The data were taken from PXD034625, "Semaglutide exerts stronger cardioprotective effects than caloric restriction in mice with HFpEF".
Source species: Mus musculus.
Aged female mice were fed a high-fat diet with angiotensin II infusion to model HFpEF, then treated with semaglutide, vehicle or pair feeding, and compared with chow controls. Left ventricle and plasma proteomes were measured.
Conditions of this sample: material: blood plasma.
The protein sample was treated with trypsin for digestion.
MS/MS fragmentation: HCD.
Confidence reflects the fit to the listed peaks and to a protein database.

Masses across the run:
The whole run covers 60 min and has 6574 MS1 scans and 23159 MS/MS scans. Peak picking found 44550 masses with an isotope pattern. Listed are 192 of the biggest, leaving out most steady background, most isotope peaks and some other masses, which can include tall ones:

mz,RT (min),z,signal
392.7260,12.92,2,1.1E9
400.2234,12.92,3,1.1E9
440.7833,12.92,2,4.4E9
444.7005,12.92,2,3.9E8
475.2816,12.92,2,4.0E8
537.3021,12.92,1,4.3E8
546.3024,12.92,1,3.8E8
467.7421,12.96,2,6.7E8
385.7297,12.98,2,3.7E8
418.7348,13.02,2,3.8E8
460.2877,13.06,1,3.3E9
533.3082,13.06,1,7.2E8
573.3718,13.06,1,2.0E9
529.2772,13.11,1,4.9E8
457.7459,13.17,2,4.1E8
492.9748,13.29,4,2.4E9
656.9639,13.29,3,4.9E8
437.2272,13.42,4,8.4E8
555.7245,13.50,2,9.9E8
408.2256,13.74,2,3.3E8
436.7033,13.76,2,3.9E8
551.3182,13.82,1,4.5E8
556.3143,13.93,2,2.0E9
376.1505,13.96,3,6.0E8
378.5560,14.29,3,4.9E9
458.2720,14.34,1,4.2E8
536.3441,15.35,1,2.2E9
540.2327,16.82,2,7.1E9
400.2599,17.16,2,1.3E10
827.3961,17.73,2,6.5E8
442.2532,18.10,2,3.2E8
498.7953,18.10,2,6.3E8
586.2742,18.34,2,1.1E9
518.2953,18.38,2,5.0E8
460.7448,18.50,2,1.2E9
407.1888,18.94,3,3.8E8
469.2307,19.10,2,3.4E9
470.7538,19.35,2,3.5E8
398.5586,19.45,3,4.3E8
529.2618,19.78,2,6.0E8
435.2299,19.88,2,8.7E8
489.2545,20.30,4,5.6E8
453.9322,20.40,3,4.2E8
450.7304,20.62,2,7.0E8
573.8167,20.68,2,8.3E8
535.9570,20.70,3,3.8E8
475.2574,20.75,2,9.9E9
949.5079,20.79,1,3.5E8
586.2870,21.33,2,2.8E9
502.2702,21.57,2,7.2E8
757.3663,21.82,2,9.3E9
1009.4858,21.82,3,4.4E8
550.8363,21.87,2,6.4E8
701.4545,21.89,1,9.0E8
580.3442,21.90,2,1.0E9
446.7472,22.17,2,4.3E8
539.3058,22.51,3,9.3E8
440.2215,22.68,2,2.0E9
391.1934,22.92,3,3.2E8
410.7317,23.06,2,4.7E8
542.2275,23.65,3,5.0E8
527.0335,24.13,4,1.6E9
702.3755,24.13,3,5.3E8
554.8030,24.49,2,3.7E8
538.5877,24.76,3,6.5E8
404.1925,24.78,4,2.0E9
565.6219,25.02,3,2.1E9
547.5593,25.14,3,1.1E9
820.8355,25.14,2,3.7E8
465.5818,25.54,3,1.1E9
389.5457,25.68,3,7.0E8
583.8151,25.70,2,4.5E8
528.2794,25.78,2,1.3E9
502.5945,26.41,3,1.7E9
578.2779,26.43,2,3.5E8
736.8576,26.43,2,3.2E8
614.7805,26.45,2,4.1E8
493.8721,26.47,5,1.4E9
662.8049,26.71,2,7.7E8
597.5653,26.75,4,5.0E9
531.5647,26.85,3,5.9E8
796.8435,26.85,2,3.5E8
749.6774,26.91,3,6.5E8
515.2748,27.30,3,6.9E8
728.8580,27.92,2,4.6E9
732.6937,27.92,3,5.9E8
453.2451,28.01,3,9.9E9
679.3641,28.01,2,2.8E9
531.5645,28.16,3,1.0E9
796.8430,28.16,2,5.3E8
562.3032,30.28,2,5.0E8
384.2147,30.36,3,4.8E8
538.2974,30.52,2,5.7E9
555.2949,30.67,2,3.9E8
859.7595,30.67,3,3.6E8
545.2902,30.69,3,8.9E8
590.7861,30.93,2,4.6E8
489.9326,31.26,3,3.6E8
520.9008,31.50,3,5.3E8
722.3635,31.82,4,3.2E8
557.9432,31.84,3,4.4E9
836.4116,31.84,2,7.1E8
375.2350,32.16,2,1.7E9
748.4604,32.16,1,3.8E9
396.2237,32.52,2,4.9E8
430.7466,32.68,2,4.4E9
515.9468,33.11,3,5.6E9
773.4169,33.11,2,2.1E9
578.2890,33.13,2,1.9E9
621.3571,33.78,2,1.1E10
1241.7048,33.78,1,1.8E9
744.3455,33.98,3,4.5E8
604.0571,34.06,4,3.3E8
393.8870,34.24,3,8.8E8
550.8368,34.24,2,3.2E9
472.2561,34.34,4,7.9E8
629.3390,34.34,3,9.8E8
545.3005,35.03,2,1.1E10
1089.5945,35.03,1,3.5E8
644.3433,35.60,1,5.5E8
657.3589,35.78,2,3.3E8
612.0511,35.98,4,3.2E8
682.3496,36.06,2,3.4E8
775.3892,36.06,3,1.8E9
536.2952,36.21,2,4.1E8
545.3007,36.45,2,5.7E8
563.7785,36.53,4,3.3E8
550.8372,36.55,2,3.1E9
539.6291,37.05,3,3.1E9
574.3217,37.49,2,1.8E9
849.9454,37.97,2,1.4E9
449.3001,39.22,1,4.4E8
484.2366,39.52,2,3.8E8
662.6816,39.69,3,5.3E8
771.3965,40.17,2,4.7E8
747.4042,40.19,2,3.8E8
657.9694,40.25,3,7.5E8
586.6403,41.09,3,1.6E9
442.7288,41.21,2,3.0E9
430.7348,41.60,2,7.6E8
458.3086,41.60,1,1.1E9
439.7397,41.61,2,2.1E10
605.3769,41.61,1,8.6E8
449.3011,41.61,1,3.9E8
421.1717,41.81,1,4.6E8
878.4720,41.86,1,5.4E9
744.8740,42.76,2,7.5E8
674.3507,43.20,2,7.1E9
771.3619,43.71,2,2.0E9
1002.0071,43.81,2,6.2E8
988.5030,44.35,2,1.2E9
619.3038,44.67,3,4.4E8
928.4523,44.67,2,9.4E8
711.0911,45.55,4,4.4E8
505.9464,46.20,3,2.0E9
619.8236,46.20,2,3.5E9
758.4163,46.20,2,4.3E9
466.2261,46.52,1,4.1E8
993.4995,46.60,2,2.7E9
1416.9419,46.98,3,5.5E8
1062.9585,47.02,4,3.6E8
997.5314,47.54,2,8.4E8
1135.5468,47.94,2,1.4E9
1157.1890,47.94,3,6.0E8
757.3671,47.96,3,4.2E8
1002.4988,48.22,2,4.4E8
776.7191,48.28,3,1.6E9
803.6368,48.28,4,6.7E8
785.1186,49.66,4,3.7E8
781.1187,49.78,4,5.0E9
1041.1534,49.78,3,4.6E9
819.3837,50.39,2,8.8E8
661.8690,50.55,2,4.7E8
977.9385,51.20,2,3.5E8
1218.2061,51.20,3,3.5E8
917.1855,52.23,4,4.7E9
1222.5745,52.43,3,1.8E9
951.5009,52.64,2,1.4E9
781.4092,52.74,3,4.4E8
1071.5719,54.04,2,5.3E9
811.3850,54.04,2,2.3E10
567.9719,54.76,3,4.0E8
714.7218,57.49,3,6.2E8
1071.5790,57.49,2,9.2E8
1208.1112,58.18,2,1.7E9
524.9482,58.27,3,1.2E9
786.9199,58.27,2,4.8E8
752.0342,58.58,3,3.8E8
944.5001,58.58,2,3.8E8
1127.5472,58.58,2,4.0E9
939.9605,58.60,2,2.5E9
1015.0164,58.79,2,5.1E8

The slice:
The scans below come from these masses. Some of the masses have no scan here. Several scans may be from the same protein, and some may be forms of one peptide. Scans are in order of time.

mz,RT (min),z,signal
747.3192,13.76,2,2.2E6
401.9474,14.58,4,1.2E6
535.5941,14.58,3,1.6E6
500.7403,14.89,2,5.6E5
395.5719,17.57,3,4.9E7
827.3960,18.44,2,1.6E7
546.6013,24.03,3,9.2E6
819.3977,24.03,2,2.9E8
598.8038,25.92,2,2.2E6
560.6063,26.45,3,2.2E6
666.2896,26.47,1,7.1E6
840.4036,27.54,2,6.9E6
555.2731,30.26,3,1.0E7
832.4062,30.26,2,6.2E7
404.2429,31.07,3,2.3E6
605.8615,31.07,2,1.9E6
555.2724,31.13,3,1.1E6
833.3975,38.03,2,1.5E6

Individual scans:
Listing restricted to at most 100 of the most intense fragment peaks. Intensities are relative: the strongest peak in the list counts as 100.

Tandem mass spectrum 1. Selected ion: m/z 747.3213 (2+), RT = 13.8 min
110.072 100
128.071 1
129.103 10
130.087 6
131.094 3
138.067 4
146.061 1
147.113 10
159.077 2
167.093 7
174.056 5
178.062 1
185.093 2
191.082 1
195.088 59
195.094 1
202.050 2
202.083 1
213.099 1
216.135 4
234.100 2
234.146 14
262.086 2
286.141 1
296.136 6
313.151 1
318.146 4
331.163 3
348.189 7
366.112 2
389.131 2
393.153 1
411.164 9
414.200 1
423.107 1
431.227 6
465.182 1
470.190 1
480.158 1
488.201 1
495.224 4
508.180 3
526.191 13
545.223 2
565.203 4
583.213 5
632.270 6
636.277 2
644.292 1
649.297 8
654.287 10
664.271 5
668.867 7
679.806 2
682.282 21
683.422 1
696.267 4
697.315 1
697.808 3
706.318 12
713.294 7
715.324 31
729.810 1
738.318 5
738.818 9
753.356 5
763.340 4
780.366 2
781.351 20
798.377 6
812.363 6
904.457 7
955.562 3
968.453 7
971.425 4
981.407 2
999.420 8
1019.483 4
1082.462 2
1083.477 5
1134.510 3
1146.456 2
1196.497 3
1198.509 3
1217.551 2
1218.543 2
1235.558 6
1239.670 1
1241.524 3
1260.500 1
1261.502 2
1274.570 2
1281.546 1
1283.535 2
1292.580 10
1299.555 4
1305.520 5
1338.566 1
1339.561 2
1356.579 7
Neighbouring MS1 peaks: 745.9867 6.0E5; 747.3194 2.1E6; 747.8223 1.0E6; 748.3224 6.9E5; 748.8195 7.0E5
Annotated peaks: nothing assigned
Top hit: no peptide assigned

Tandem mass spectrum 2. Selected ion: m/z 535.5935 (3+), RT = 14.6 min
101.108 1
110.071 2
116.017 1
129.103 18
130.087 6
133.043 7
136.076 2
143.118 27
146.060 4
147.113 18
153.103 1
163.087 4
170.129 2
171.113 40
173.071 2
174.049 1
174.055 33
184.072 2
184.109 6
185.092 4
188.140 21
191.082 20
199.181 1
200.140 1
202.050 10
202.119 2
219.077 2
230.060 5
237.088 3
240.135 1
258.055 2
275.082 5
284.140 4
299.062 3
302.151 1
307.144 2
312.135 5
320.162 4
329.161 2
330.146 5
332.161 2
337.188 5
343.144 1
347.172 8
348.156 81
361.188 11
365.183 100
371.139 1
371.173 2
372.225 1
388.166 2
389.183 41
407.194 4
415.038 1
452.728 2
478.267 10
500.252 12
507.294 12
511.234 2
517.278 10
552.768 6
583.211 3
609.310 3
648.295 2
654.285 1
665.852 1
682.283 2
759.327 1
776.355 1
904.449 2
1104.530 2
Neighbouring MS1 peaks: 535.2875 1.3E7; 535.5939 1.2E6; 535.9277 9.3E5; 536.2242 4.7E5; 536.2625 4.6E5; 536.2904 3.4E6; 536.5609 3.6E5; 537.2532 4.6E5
Annotated peaks:
ion	m/z
y1 +K	147.11
y2 +C(cam)	307.14
y4 +GF	511.23
y5 +H	648.30
y6 +Q	776.36
y7 +K	904.45
y7^2+	452.73
y9 +AE	1104.53
y9^2+	552.77
y10^2+ +L	609.31
y11^2+ +L	665.85
b2 +C(cam)N	275.08
b3 +L	388.17
y1-H2O	129.10
y1-NH3	130.09
y6-NH3	759.33
b2-NH3	258.06
b3-NH3	371.14
a1	133.04
imm(K)	101.11
imm(H)	110.07
Top hit: C(cam)NLLAEKQHGFC(cam)K
How sure: 0.90
Close rivals: none in contention
From: Alpha-2-HS-glycoprotein (Ahsg, P29699)

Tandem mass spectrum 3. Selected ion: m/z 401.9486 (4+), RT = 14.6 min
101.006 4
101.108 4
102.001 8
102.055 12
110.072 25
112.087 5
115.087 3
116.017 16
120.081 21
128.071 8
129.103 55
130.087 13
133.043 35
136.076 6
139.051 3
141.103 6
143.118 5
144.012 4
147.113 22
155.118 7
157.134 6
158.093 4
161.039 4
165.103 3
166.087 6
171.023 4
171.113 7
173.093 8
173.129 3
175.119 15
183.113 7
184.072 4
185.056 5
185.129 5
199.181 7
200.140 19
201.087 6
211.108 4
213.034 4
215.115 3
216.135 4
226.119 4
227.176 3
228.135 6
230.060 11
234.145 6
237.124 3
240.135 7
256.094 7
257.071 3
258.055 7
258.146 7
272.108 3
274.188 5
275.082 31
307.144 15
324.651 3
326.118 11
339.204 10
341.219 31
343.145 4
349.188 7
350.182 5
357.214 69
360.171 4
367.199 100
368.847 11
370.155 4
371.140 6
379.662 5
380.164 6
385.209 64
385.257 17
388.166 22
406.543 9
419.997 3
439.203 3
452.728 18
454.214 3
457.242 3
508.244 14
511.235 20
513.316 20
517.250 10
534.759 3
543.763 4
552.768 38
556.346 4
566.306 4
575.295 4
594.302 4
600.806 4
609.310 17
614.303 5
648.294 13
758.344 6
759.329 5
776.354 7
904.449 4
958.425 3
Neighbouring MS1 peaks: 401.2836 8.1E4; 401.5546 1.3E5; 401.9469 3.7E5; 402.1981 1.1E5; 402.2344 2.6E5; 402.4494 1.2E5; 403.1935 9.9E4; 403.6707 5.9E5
The same neutral mass as scan 2, in a different charge state and at about the same time. Shared peaks include scan 2's y2, y4, y5, y6, y7, y7^2+, y9^2+ and y10^2+.
Annotated peaks:
ion	m/z
y1 +K	147.11
y2 +C(cam)	307.14
y3 +F	454.21
y4 +G	511.24
y5 +H	648.29
y5^2+	324.65
y6 +Q	776.35
y7 +K	904.45
y7^2+	452.73
y8^2+ +E	517.25
y9^2+ +A	552.77
y9^3+	368.85
y10^2+ +L	609.31
y10^3+	406.54
b2 +C(cam)N	275.08
b3 +L	388.17
y1-H2O	129.10
y1-NH3	130.09
y6-NH3	759.33
y6-NH3^2+	380.16
y8-H2O^2+	508.24
y9-H2O^2+	543.76
b2-H2O	257.07
b2-NH3	258.06
b3-H2O	370.16
b3-NH3	371.14
a1	133.04
a3	360.17
internal NLL	341.22
internal AEKQ	457.24
imm(K)	101.11
imm(E)	102.06
imm(H)	110.07
imm(F)	120.08
Top hit: C(cam)NLLAEKQHGFC(cam)K
How sure: 0.99
Close rivals: none in contention
From: Alpha-2-HS-glycoprotein (Ahsg, P29699)

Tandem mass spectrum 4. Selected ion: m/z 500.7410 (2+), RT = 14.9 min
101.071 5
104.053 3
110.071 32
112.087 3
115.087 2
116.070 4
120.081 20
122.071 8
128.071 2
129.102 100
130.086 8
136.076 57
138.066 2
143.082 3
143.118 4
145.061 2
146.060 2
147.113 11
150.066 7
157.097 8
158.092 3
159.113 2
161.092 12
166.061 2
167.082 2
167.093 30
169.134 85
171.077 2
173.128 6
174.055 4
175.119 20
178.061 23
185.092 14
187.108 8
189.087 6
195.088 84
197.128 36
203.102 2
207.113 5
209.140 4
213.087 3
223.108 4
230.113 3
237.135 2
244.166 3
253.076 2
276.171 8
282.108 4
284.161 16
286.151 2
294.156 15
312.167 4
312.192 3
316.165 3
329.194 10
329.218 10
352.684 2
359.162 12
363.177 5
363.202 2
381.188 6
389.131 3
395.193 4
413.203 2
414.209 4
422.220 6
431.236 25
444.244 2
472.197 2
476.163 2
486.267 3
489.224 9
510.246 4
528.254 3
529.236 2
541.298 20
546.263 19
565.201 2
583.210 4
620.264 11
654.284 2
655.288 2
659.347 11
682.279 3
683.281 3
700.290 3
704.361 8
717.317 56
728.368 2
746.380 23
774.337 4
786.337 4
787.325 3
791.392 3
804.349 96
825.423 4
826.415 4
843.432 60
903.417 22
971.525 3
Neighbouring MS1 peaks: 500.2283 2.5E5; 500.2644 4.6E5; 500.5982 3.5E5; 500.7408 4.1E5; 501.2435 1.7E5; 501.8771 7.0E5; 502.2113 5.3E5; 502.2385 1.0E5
Annotated peaks:
ion	m/z
y1 +R	175.12
y3 +PG	329.19
y4 +C(cam)	489.22
y5 +M	620.26
y6 +P	717.32
y6^2+	359.16
y7 +S	804.35
y8 +V	903.42
b2 +PV	197.13
b3 +S	284.16
y1-NH3	158.09
y3-NH3	312.17
y4-NH3	472.20
y6-NH3	700.29
y7-H2O	786.34
y7-NH3	787.33
b4-H2O	363.20
a2	169.13
internal PMC(cam)	389.13
internal SPMC(cam)	476.16
imm(M)	104.05
imm(R-NH3)	112.09
Top hit: PVSPMC(cam)PGR
How sure: 0.99
Close rivals: none in contention
From: Alpha-2-HS-glycoprotein (Ahsg, P29699)

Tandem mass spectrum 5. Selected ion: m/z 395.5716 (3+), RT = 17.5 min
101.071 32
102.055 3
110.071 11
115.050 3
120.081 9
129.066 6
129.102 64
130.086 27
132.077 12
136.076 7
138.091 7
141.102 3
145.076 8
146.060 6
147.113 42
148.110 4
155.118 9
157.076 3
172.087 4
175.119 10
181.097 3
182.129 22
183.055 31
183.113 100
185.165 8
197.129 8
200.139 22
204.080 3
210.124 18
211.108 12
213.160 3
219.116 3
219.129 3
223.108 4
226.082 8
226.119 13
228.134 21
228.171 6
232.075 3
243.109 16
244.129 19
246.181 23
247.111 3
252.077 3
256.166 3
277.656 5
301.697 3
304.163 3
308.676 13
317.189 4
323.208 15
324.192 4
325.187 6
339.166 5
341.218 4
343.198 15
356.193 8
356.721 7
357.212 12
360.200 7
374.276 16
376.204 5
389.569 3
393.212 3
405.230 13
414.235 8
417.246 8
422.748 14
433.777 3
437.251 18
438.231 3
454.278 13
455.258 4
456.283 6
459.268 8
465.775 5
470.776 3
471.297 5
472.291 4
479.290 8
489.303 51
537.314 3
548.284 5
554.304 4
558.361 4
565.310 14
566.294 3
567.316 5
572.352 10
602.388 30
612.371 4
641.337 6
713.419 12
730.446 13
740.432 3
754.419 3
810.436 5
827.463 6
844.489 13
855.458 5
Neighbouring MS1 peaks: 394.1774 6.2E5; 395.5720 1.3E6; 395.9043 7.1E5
Annotated peaks:
ion	m/z
y1 +K	147.11
y2 +V	246.18
y3 +K	374.28
y4 +D	489.30
y5 +I	602.39
y5^2+	301.70
y6 +Q	730.45
y7 +N	844.49
y7^2+	422.75
y8^2+ +L	479.29
b2 +QV	228.13
b3 +L	341.22
b4 +N	455.26
y1-H2O	129.10
y1-NH3	130.09
y2-H2O	228.17
y4-H2O	471.30
y6-NH3	713.42
y6-H2O^2+	356.72
y6-NH3^2+	357.21
y7-NH3	827.46
y7-NH3^2+	414.24
y8-NH3^2+	470.78
b2-H2O	210.12
b2-NH3	211.11
b3-H2O	323.21
b3-NH3	324.19
b4-H2O	437.25
b4-NH3	438.23
b5-H2O	565.31
b5-NH3	566.29
a1	101.07
a2	200.14
precursor-H2O^3+	389.57
internal VL-CO	185.17
internal VL	213.16
internal NQ	243.11
internal DK	244.13
internal DKV	343.20
internal LNQ	356.19
internal IDKV	456.28
Top hit: QVLNQIDKVK
How sure: 0.99
Close rivals: none in contention
From: Alpha-2-HS-glycoprotein (Ahsg, P29699)

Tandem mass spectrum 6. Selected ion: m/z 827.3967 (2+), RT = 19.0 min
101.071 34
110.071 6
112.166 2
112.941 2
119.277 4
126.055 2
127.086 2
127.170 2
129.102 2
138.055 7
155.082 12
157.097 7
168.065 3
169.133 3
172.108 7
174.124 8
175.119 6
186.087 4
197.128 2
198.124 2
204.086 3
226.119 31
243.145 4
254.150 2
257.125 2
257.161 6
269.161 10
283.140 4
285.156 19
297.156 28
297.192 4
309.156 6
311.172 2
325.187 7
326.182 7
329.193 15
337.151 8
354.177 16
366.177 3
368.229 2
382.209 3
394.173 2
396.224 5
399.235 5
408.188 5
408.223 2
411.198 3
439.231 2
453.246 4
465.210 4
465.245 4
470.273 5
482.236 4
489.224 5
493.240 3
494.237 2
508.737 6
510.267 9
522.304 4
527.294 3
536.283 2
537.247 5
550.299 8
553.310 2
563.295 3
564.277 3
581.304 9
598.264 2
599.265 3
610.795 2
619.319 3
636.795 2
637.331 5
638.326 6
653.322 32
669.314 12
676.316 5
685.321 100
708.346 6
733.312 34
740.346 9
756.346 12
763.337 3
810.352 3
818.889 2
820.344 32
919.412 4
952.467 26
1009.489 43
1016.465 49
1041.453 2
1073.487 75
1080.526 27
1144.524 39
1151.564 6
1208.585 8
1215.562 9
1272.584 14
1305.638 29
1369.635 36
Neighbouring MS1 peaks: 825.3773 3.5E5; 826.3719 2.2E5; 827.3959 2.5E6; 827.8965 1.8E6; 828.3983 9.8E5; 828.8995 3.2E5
Compared with scan 4, this peptide measures about 653.31 Da heavier. The peaks in common include that scan's y1, y3 and y4.
Annotated peaks:
ion	m/z
y1 +R	175.12
y3 +PG	329.19
y4 +C(cam)	489.22
y6 +PM(ox)	733.31
y7 +S	820.34
y8 +V	919.41
y9 +P	1016.47
y9^2+	508.74
y10 +G	1073.49
y10^2+	537.25
y11 +A	1144.52
y12 +A	1215.56
y13 +G	1272.58
y13^2+	636.80
y14 +P	1369.64
y14^2+	685.32
b2 +VG	157.10
b3 +Q	285.16
b4 +P	382.21
b5 +G	439.23
b6 +A	510.27
b7 +A	581.30
b8 +G	638.33
y6-CH4SO	669.31
y7-CH4SO	756.35
y9-CH4SO	952.47
y10-CH4SO	1009.49
y11-CH4SO	1080.53
y12-CH4SO	1151.56
y13-CH4SO	1208.59
y14-CH4SO	1305.64
y14-CH4SO^2+	653.32
y14-H2O^2+	676.32
y15-H2O^2+	740.35
b6-NH3	493.24
b7-H2O	563.30
b7-NH3	564.28
a2	129.10
a3	257.16
a7	553.31
precursor-NH3^2+	818.89
internal PG-CO	127.09
internal PG	155.08
internal PV-CO	169.13
internal GQ	186.09
internal PV	197.13
internal QP-CO	198.12
internal QP	226.12
internal GPV	254.15
internal GAAG	257.13
internal GQP	283.14
internal PGAA	297.16
internal AGPV	325.19
internal QPGA	354.18
imm(Q)	101.07
Top hit: VGQPGAAGPVSPM(ox)C(cam)PGR
How sure: 0.99
Close rivals: none in contention
From: Alpha-2-HS-glycoprotein (Ahsg, P29699)

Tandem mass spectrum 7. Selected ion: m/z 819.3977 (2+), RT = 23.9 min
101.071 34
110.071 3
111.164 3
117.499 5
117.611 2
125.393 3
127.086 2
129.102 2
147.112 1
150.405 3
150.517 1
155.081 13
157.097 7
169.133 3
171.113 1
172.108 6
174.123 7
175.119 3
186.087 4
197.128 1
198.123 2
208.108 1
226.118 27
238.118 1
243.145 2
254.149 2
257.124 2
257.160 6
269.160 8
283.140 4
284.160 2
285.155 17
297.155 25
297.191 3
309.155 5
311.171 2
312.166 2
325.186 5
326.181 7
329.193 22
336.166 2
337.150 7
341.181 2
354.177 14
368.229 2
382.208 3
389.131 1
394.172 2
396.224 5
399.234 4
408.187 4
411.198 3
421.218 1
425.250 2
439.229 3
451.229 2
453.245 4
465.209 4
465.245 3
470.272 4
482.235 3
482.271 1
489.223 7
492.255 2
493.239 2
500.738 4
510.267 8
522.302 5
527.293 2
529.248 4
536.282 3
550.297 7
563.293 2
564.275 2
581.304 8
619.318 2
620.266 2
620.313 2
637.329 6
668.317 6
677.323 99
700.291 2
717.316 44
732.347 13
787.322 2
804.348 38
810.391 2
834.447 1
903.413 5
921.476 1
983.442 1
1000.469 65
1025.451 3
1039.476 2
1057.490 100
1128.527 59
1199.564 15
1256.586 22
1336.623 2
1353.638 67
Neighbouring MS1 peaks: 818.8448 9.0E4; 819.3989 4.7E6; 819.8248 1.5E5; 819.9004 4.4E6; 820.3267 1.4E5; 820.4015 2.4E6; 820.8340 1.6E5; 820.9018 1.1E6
Compared with scan 6, the neutral mass is about 16.00 Da lighter. Recurring here: scan 6's b3, b4, b5, b6, b7, y1, y3 and y4. Moved by the same mass, divided by the ion's charge: scan 6's y6 to 717.32, y7 to 804.35, y8 to 903.41, y9 to 1000.47, y9^2+ to 500.74.
Annotated peaks:
ion	m/z
y1 +R	175.12
y3 +PG	329.19
y4 +C(cam)	489.22
y5 +M	620.27
y6 +P	717.32
y7 +S	804.35
y8 +V	903.41
y9 +P	1000.47
y9^2+	500.74
y10 +G	1057.49
y10^2+	529.25
y11 +A	1128.53
y12 +A	1199.56
y13 +G	1256.59
y14 +P	1353.64
y14^2+	677.32
b2 +VG	157.10
b3 +Q	285.16
b4 +P	382.21
b5 +G	439.23
b6 +A	510.27
b7 +A	581.30
b10 +GPV	834.45
b11 +S	921.48
y3-NH3	312.17
y6-NH3	700.29
y7-NH3	787.32
y9-NH3	983.44
y10-H2O	1039.48
y14-NH3	1336.62
y14-H2O^2+	668.32
y15-H2O^2+	732.35
b5-H2O	421.22
b6-H2O	492.26
b6-NH3	493.24
b7-H2O	563.29
b7-NH3	564.28
b8-H2O	620.31
a2	129.10
a3	257.16
a6	482.27
precursor-H2O^2+	810.39
internal PG-CO	127.09
internal PG	155.08
internal PV-CO	169.13
internal GQ	186.09
internal PV	197.13
internal QP-CO	198.12
internal QP	226.12
internal GPV	254.15
internal GAAG	257.12
internal GQP	283.14
internal PVS	284.16
internal PGAA	297.16
internal AGPV	325.19
internal GPVS	341.18
internal QPGA	354.18
internal PMC(cam)	389.13
internal PGAAGP	451.23
imm(Q)	101.07
Top hit: VGQPGAAGPVSPMC(cam)PGR
How sure: 0.99
Close rivals: none in contention
From: Alpha-2-HS-glycoprotein (Ahsg, P29699)

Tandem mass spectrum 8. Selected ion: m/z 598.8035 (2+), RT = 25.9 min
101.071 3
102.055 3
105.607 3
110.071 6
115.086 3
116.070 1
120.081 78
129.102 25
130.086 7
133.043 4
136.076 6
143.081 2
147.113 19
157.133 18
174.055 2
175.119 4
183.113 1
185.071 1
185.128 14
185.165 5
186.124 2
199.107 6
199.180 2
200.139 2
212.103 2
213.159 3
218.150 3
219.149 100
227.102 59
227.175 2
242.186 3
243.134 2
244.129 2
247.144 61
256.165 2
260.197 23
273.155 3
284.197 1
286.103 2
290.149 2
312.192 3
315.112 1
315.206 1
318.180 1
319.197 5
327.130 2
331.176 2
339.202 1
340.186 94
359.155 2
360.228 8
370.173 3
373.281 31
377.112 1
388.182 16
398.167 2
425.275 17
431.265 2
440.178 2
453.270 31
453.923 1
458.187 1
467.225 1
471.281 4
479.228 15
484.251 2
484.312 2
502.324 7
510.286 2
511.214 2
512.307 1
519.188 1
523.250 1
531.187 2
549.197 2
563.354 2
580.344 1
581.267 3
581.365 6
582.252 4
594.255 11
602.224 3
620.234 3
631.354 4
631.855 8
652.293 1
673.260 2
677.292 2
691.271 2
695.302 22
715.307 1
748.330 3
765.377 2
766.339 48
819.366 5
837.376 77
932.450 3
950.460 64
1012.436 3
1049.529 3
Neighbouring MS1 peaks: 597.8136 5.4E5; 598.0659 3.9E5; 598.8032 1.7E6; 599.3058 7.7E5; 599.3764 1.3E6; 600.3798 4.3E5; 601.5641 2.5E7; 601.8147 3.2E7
Annotated peaks:
ion	m/z
y1 +K	147.11
y2 +A	218.15
y3 +T	319.20
y4 +C(cam)	479.23
y5 +D	594.26
y6 +T	695.30
y7 +A	766.34
y8 +A	837.38
y9 +I	950.46
y10 +V	1049.53
b2 +FV	247.14
b3 +I	360.23
b4 +A	431.27
y1-H2O	129.10
y1-NH3	130.09
y2-H2O	200.14
y6-H2O	677.29
y7-H2O	748.33
y8-H2O	819.37
y9-H2O	932.45
y9-NH3^2+	467.23
a2	219.15
internal AA-CO	115.09
internal AA	143.08
internal IA-CO	157.13
internal IA	185.13
internal VI-CO	185.17
internal VI	213.16
internal AAT	244.13
internal IAA	256.17
internal VIA	284.20
internal AATD	359.16
internal TDC(cam)	377.11
imm(F)	120.08
imm(C(cam))	133.04
Top hit: FVIAATDC(cam)TAK
How sure: 0.99
Close rivals: none in contention
From: Alpha-2-HS-glycoprotein (Ahsg, P29699)

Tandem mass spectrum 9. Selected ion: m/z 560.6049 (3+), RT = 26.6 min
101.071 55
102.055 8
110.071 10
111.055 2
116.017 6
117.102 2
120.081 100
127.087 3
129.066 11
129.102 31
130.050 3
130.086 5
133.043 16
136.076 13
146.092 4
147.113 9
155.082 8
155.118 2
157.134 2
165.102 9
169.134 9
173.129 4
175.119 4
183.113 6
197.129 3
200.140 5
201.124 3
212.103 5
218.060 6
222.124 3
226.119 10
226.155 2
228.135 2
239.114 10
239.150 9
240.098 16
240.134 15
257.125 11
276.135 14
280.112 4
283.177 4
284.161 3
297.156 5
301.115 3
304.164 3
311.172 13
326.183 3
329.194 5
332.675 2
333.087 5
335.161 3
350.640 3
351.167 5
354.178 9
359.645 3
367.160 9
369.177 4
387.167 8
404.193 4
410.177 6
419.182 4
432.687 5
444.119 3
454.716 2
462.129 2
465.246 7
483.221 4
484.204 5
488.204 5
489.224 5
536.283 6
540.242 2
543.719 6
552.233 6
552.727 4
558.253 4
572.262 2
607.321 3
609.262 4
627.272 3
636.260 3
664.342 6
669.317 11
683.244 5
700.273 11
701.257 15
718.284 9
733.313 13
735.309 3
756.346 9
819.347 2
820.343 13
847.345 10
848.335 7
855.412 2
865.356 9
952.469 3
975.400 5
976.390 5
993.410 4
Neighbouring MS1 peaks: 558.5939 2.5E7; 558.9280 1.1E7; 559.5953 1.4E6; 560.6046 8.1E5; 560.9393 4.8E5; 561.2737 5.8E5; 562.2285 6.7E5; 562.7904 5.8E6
Annotated peaks:
ion	m/z
y1 +R	175.12
y3 +PG	329.19
y3^2+	165.10
y4 +C(cam)	489.22
y5 +M(ox)	636.26
y6 +P	733.31
y6^2+	367.16
y7 +S	820.34
b2 +(+26)-VG	183.11
b3 +Q	311.17
b5 +PG	465.25
b6 +A	536.28
b7 +A	607.32
b8 +G	664.34
y5-CH4SO	572.26
y6-CH4SO	669.32
y6-CH4SO^2+	335.16
y7-CH4SO	756.35
y8-CH4SO	855.41
y9-CH4SO	952.47
a2	155.12
a3	283.18
imm(Q)	101.07
imm(C(cam))	133.04
Top hit: (+26)-VGQPGAAGPVSPM(ox)C(cam)PGR
How sure: 0.40
Close rivals: none in contention
From: Alpha-2-HS-glycoprotein (Ahsg, P29699), if the peptide is right

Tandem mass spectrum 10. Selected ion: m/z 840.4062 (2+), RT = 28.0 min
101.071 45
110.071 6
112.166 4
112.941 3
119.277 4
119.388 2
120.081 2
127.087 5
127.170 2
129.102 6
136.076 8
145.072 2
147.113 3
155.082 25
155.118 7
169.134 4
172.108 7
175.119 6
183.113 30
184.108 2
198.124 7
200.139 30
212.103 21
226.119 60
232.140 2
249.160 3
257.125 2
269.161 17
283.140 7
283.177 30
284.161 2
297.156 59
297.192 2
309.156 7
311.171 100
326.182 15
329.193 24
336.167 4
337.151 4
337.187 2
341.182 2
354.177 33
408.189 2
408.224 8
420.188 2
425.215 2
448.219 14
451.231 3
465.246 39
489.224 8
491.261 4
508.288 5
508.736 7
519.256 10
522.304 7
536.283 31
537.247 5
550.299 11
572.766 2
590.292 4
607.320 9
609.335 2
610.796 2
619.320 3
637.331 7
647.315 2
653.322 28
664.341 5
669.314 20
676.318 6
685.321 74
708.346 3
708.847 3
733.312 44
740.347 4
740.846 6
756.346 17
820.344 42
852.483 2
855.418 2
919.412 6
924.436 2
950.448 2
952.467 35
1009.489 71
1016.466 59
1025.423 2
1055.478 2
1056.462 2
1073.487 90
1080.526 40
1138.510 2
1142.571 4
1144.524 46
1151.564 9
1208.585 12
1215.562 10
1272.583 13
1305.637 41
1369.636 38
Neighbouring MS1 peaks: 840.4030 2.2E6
Relative to scan 6, the neutral mass is about 26.02 Da heavier. Recurring here: that scan's y9^2+, y10, y10^2+, y11, y12, y13, y14 and y14^2+. Shifted by that mass: that scan's b2 to 183.11, b3 to 311.17, b4 to 408.22, b5 to 465.25, b6 to 536.28.
Annotated peaks:
ion	m/z
y1 +R	175.12
y2 +G	232.14
y3 +P	329.19
y4 +C(cam)	489.22
y6 +PM(ox)	733.31
y7 +S	820.34
y8 +V	919.41
y9 +P	1016.47
y9^2+	508.74
y10 +G	1073.49
y10^2+	537.25
y11 +A	1144.52
y11^2+	572.77
y12 +A	1215.56
y13 +G	1272.58
y14 +P	1369.64
y14^2+	685.32
b2 +(+26)-VG	183.11
b3 +Q	311.17
b4 +P	408.22
b5 +G	465.25
b6 +A	536.28
b7 +A	607.32
b8 +G	664.34
y6-CH4SO	669.31
y7-CH4SO	756.35
y8-CH4SO	855.42
y9-CH4SO	952.47
y10-CH4SO	1009.49
y10-H2O	1055.48
y10-NH3	1056.46
y11-CH4SO	1080.53
y12-CH4SO	1151.56
y13-CH4SO	1208.59
y14-CH4SO	1305.64
y14-CH4SO^2+	653.32
y14-H2O^2+	676.32
y15-H2O^2+	740.35
b5-NH3	448.22
b6-NH3	519.26
b7-NH3	590.29
b8-NH3	647.32
a2	155.12
a3	283.18
a6	508.29
internal PG-CO	127.09
internal PG	155.08
internal QP-CO	198.12
internal QP	226.12
internal GAAG	257.13
internal GQP	283.14
internal PVS	284.16
internal PGAA	297.16
internal GPVS	341.18
internal QPGA	354.18
internal PGAAGP	451.23
imm(Q)	101.07
y15-H2O^2+ isotope	740.85
Top hit: (+26)-VGQPGAAGPVSPM(ox)C(cam)PGR
How sure: 0.75
Close rivals: (+26)-VGQPGAAGPVSP(ox)MC(cam)PGR, probability 0.05
From: Alpha-2-HS-glycoprotein (Ahsg, P29699), if the peptide is right

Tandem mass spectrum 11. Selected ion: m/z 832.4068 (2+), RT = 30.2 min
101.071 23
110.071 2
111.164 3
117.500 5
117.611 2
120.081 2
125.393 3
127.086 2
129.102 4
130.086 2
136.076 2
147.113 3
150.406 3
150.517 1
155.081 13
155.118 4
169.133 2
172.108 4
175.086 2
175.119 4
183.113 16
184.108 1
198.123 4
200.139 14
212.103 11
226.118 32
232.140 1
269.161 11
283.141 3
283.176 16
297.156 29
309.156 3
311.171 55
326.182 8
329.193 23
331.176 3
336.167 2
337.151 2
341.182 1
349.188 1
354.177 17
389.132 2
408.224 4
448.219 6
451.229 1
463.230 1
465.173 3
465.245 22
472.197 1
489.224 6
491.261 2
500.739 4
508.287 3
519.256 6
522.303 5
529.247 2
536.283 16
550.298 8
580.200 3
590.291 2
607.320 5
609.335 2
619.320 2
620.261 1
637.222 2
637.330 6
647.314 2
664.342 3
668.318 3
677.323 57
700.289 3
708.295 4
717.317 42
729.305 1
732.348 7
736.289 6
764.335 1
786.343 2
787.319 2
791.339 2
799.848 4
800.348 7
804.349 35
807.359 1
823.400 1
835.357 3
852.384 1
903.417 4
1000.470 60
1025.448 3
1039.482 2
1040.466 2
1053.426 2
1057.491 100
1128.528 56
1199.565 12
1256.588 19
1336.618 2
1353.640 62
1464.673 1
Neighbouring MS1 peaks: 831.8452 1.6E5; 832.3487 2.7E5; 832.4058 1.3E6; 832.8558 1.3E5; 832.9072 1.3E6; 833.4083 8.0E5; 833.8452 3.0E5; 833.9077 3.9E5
Relative to scan 7, the neutral mass is about 26.02 Da heavier. Shared peaks include scan 7's y9^2+, y10, y10^2+, y11, y12, y13, y14 and y14^2+. Moved by the same mass: scan 7's b2 to 183.11, b3 to 311.17, b4 to 408.22, b5 to 465.25, b6 to 536.28.
Annotated peaks:
ion	m/z
y1 +R	175.12
y2 +G	232.14
y3 +P	329.19
y4 +C(cam)	489.22
y5 +M	620.26
y6 +P	717.32
y7 +S	804.35
y8 +V	903.42
y9 +P	1000.47
y9^2+	500.74
y10 +G	1057.49
y10^2+	529.25
y11 +A	1128.53
y12 +A	1199.57
y13 +G	1256.59
y14 +P	1353.64
y14^2+	677.32
b2 +(+26)-VG	183.11
b3 +Q	311.17
b4 +P	408.22
b5 +G	465.25
b6 +A	536.28
b7 +A	607.32
b8 +G	664.34
y4-NH3	472.20
y6-NH3	700.29
y7-H2O	786.34
y7-NH3	787.32
y10-H2O	1039.48
y10-NH3	1040.47
y14-NH3	1336.62
y14-H2O^2+	668.32
y15-NH3	1464.67
y15-H2O^2+	732.35
b5-NH3	448.22
b6-NH3	519.26
b7-NH3	590.29
b8-NH3	647.31
a2	155.12
a3	283.18
a6	508.29
precursor-H2O^2+	823.40
internal PG-CO	127.09
internal PG	155.08
internal QP-CO	198.12
internal QP	226.12
internal GQP	283.14
internal PGAA	297.16
internal GPVS	341.18
internal QPGA	354.18
internal PMC(cam)	389.13
internal PGAAGP	451.23
imm(Q)	101.07
Top hit: (+26)-VGQPGAAGPVSPMC(cam)PGR
How sure: 0.80
Close rivals: none in contention
From: Alpha-2-HS-glycoprotein (Ahsg, P29699), if the peptide is right

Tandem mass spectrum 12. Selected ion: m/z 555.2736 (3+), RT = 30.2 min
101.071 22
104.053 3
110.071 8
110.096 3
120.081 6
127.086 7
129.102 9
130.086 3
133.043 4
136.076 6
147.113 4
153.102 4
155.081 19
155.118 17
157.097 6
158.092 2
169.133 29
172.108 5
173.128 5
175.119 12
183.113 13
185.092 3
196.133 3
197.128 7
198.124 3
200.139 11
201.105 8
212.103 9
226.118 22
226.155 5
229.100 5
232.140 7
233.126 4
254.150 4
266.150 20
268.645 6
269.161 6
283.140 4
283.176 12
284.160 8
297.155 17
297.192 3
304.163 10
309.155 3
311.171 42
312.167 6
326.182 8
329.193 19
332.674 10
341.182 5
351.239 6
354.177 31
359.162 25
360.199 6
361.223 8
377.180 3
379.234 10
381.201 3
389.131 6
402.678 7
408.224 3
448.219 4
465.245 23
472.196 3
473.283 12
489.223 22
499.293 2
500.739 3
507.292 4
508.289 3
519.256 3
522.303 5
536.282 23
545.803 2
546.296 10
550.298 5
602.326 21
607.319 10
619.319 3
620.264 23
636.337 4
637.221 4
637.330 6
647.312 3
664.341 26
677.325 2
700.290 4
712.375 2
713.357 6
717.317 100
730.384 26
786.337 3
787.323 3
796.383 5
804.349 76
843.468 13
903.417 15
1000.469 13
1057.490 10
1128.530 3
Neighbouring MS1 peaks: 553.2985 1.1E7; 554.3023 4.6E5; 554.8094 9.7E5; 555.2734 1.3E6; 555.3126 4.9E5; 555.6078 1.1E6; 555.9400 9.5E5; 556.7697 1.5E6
Relative to scan 7, the neutral mass is about 26.02 Da heavier. The peaks in common include scan 7's y6, y7, y8, y9, y9^2+, y10, y11 and y14^2+. Shifted by that mass: scan 7's b2 to 183.11, b3 to 311.17, b4 to 408.22, b5 to 465.25, b6 to 536.28.
Annotated peaks:
ion	m/z
y1 +R	175.12
y2 +G	232.14
y3 +P	329.19
y4 +C(cam)	489.22
y5 +M	620.26
y6 +P	717.32
y6^2+	359.16
y7 +S	804.35
y7^2+	402.68
y8 +V	903.42
y9 +P	1000.47
y9^2+	500.74
y10 +G	1057.49
y11 +A	1128.53
y14^2+ +PGA	677.33
b2 +(+26)-VG	183.11
b3 +Q	311.17
b4 +P	408.22
b5 +G	465.25
b6 +A	536.28
b7 +A	607.32
b8 +G	664.34
y1-NH3	158.09
y3-NH3	312.17
y4-NH3	472.20
y6-NH3	700.29
y7-H2O	786.34
y7-NH3	787.32
b5-NH3	448.22
b6-NH3	519.26
b8-NH3	647.31
a2	155.12
a3	283.18
a6	508.29
internal PG-CO	127.09
internal PG	155.08
internal SP-CO	157.10
internal PV-CO	169.13
internal SP	185.09
internal PV	197.13
internal QP-CO	198.12
internal PM-CO	201.11
internal QP	226.12
internal PM	229.10
internal GPV	254.15
internal PVS-H2O	266.15
internal GQP	283.14
internal PVS	284.16
internal PGAA	297.16
internal GPVS	341.18
internal QPGA	354.18
internal PMC(cam)	389.13
imm(Q)	101.07
imm(M)	104.05
imm(C(cam))	133.04
Top hit: (+26)-VGQPGAAGPVSPMC(cam)PGR
How sure: 0.80
Close rivals: none in contention
From: Alpha-2-HS-glycoprotein (Ahsg, P29699), if the peptide is right

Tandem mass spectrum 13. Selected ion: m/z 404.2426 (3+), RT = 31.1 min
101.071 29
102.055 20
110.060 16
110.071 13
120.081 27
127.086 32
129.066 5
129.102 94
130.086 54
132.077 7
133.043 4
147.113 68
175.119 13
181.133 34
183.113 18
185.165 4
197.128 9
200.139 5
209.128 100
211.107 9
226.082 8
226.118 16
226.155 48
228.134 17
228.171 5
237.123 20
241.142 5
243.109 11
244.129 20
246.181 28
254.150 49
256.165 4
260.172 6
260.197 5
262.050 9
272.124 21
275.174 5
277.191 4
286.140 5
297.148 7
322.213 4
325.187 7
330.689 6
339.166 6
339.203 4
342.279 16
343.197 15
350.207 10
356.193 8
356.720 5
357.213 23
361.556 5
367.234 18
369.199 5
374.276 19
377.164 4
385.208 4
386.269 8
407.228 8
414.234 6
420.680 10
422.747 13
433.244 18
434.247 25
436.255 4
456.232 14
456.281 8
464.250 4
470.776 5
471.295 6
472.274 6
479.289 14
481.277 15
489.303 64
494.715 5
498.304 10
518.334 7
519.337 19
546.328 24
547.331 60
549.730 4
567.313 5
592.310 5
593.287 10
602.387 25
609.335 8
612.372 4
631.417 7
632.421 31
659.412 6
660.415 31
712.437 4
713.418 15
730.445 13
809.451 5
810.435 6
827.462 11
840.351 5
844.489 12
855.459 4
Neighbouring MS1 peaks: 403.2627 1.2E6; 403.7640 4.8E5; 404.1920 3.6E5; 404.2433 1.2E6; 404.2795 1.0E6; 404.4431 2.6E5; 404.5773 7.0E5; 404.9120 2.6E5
Against scan 5, this peptide measures about 26.01 Da heavier. Recurring here: scan 5's y2, y3, y4, y5, y6, y7, y7^2+ and y8^2+. Shifted by that mass: that scan's b2 to 254.15, b3 to 367.23, b4 to 481.28.
Annotated peaks:
ion	m/z
y1 +K	147.11
y2 +V	246.18
y3 +K	374.28
y4 +D	489.30
y5 +I	602.39
y6 +Q	730.45
y7 +N	844.49
y7^2+	422.75
y8^2+ +L	479.29
b2 +(+26)-QV	254.15
b3 +L	367.23
b4 +N	481.28
b5 +Q	609.34
y1-H2O	129.10
y1-NH3	130.09
y2-H2O	228.17
y4-H2O	471.30
y4-NH3	472.27
y6-H2O	712.44
y6-NH3	713.42
y6-H2O^2+	356.72
y6-NH3^2+	357.21
y7-NH3	827.46
y7-NH3^2+	414.23
y8-NH3^2+	470.78
b2-NH3	237.12
b3-NH3	350.21
b4-NH3	464.25
b5-NH3	592.31
a1	127.09
a2	226.16
internal DKV	343.20
internal LNQ	356.19
internal IDKV	456.28
imm(Q)	101.07
Top hit: (+26)-QVLNQIDKVK
How sure: 0.85
Close rivals: none in contention
From: Alpha-2-HS-glycoprotein (Ahsg, P29699)

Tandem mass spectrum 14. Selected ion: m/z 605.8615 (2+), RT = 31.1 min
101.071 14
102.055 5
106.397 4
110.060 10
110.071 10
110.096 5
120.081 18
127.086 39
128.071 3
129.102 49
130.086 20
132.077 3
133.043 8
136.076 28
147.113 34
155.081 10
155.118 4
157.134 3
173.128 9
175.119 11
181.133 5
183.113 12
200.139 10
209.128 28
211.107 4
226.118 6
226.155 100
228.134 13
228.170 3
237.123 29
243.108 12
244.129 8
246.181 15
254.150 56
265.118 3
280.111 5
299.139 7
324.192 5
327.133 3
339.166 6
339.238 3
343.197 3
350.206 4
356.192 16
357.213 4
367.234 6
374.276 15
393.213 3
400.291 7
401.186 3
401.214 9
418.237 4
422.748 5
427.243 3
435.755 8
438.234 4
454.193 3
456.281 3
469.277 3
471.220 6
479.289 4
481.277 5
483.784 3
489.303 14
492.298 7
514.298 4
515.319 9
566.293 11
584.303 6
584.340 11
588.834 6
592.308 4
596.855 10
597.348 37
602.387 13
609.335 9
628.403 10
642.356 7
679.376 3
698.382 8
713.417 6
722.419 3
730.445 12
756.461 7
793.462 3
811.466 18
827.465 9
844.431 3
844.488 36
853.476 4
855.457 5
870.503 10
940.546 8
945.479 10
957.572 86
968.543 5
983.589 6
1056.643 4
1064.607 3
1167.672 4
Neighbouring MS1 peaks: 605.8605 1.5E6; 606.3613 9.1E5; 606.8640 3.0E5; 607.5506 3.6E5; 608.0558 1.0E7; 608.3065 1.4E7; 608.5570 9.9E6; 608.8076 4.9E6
The same neutral mass as scan 13, at another charge and at about the same time. The peaks in common include scan 13's y2, y3, y4, y5, y6, y7, y7^2+ and y8^2+.
Annotated peaks:
ion	m/z
y1 +K	147.11
y2 +V	246.18
y3 +K	374.28
y4 +D	489.30
y5 +I	602.39
y6 +Q	730.45
y7 +N	844.49
y7^2+	422.75
y8 +L	957.57
y8^2+	479.29
y9 +V	1056.64
b1 +(+26)-Q	155.08
b2 +V	254.15
b3 +L	367.23
b4 +N	481.28
b5 +Q	609.34
b6 +I	722.42
b9 +DKV	1064.61
y1-H2O	129.10
y1-NH3	130.09
y2-H2O	228.17
y6-NH3	713.42
y6-NH3^2+	357.21
y7-NH3	827.47
y8-NH3	940.55
b2-NH3	237.12
b3-NH3	350.21
b5-NH3	592.31
a1	127.09
a2	226.16
a3	339.24
precursor-H2O^2+	596.86
precursor-NH3^2+	597.35
internal LN-CO	200.14
internal LN	228.13
internal NQ	243.11
internal DK	244.13
internal DKV	343.20
internal LNQ	356.19
internal IDKV	456.28
internal LNQI	469.28
internal NQID	471.22
imm(Q)	101.07
Top hit: (+26)-QVLNQIDKVK
How sure: 0.90
Close rivals: none in contention
From: Alpha-2-HS-glycoprotein (Ahsg, P29699)

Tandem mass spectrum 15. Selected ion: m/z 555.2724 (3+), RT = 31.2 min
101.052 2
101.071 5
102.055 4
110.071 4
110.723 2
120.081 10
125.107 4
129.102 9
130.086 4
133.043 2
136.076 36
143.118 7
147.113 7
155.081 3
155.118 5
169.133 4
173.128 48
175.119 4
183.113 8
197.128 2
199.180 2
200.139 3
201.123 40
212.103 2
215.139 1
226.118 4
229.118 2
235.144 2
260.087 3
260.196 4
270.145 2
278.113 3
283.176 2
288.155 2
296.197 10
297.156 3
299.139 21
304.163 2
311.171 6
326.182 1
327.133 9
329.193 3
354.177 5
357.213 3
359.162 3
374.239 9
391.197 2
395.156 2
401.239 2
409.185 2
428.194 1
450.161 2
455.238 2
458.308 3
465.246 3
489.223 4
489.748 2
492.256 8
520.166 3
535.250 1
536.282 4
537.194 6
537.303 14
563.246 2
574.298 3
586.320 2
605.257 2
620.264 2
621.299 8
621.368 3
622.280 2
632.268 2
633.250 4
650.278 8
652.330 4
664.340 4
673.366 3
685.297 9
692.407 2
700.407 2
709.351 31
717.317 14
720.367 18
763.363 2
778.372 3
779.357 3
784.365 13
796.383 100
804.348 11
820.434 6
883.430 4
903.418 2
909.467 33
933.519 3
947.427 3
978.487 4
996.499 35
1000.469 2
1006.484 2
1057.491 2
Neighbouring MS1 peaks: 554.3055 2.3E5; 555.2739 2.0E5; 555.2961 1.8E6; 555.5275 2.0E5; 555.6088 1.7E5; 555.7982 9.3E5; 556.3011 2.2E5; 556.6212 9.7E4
Annotated peaks:
ion	m/z
y1 +R	175.12
y3 +PG	329.19
y4 +C(cam)	489.22
y5 +M	620.26
y6 +P	717.32
y6^2+	359.16
y7 +S	804.35
y8 +V	903.42
y9 +P	1000.47
y10 +G	1057.49
b2 +(+26)-VG	183.11
b3 +Q	311.17
b5 +PG	465.25
b6 +A	536.28
b8 +AG	664.34
b4-NH3	391.20
a2	155.12
a3	283.18
imm(Q)	101.07
imm(C(cam))	133.04
Top hit: (+26)-VGQPGAAGPVSPMC(cam)PGR
How sure: 0.40
Close rivals: none in contention
From: Alpha-2-HS-glycoprotein (Ahsg, P29699), if the peptide is right

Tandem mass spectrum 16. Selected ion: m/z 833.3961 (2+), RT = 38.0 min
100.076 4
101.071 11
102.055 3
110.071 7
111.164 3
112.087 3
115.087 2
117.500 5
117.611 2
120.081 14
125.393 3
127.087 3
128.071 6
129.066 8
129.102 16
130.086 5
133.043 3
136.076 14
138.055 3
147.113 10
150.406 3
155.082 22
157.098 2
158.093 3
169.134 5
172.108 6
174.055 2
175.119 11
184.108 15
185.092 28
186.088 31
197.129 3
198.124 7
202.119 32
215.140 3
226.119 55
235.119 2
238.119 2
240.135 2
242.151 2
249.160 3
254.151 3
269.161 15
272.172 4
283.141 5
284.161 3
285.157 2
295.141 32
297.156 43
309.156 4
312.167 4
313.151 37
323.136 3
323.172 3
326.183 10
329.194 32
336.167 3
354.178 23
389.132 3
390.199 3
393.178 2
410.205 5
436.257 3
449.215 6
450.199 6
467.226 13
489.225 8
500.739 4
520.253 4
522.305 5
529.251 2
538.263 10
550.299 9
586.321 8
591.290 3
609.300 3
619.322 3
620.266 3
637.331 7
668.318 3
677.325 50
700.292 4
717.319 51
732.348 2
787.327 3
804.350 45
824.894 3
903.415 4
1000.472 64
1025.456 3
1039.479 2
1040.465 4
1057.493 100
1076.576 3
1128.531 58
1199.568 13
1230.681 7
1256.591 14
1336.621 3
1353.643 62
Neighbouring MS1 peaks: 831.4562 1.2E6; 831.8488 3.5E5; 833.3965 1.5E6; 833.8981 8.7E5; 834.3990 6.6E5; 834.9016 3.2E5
Relative to scan 7, the neutral mass is about 28.00 Da heavier. Shared peaks include that scan's y9^2+, y10, y10^2+, y11, y12, y13, y14 and y14^2+. Shifted by that mass: that scan's b2 to 185.09, b3 to 313.15, b4 to 410.21, b5 to 467.23, b6 to 538.26.
Annotated peaks:
ion	m/z
y1 +R	175.12
y3 +PG	329.19
y4 +C(cam)	489.23
y5 +M	620.27
y6 +P	717.32
y7 +S	804.35
y8 +V	903.42
y9 +P	1000.47
y9^2+	500.74
y10 +G	1057.49
y10^2+	529.25
y11 +A	1128.53
y12 +A	1199.57
y13 +G	1256.59
y14 +P	1353.64
y14^2+	677.33
b1 +(fo)-V	128.07
b2 +G	185.09
b3 +Q	313.15
b4 +P	410.21
b5 +G	467.23
b6 +A	538.26
b7 +A	609.30
y1-NH3	158.09
y3-NH3	312.17
y6-NH3	700.29
y7-NH3	787.33
y10-H2O	1039.48
y10-NH3	1040.47
y14-NH3	1336.62
y14-H2O^2+	668.32
y15-H2O^2+	732.35
b3-H2O	295.14
b4-NH3	393.18
b5-H2O	449.22
b5-NH3	450.20
b6-H2O	520.25
b7-H2O	591.29
a1	100.08
a2	157.10
a3	285.16
internal PG-CO	127.09
internal GA	129.07
internal PG	155.08
internal PV-CO	169.13
internal GQ	186.09
internal PV	197.13
internal QP-CO	198.12
internal QP	226.12
internal GPV	254.15
internal GQP	283.14
internal PVS	284.16
internal PGAA	297.16
internal QPGA	354.18
internal PMC(cam)	389.13
imm(Q)	101.07
imm(R-NH3)	112.09
imm(C(cam))	133.04
Top hit: (fo)-VGQPGAAGPVSPMC(cam)PGR
How sure: 0.65
Close rivals: none in contention
From: Alpha-2-HS-glycoprotein (Ahsg, P29699), if the peptide is right

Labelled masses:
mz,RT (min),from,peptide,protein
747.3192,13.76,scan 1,unlabelled,-
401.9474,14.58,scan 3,C(cam)NLLAEKQHGFC(cam)K,Ahsg
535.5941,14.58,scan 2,C(cam)NLLAEKQHGFC(cam)K,Ahsg
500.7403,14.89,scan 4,PVSPMC(cam)PGR,Ahsg
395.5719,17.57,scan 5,QVLNQIDKVK,Ahsg
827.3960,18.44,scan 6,VGQPGAAGPVSPM(ox)C(cam)PGR,Ahsg
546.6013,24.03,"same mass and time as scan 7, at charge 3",VGQPGAAGPVSPMC(cam)PGR,Ahsg
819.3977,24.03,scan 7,VGQPGAAGPVSPMC(cam)PGR,Ahsg
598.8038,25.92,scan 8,FVIAATDC(cam)TAK,Ahsg
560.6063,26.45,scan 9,(+26)-VGQPGAAGPVSPM(ox)C(cam)PGR (only a guess),"Ahsg, if the peptide is right"
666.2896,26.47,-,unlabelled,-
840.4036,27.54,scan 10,(+26)-VGQPGAAGPVSPM(ox)C(cam)PGR (uncertain),"Ahsg, if the peptide is right"
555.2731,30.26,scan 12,(+26)-VGQPGAAGPVSPMC(cam)PGR (uncertain),"Ahsg, if the peptide is right"
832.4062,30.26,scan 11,(+26)-VGQPGAAGPVSPMC(cam)PGR (uncertain),"Ahsg, if the peptide is right"
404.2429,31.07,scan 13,(+26)-QVLNQIDKVK,Ahsg
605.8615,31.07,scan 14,(+26)-QVLNQIDKVK,Ahsg
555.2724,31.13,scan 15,(+26)-VGQPGAAGPVSPMC(cam)PGR (only a guess),"Ahsg, if the peptide is right"
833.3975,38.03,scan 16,(fo)-VGQPGAAGPVSPMC(cam)PGR (uncertain),"Ahsg, if the peptide is right"

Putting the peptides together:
- Scans 2, 3, 4, 5, 6, 7, 8, 13 and 14: 5 peptides of Alpha-2-HS-glycoprotein (Ahsg, P29699). These scans cover residues 58-67, 201-211, 219-231 and 323-339 of its 345 residues. Scans 9, 10, 11, 12, 15 and 16 may belong here too.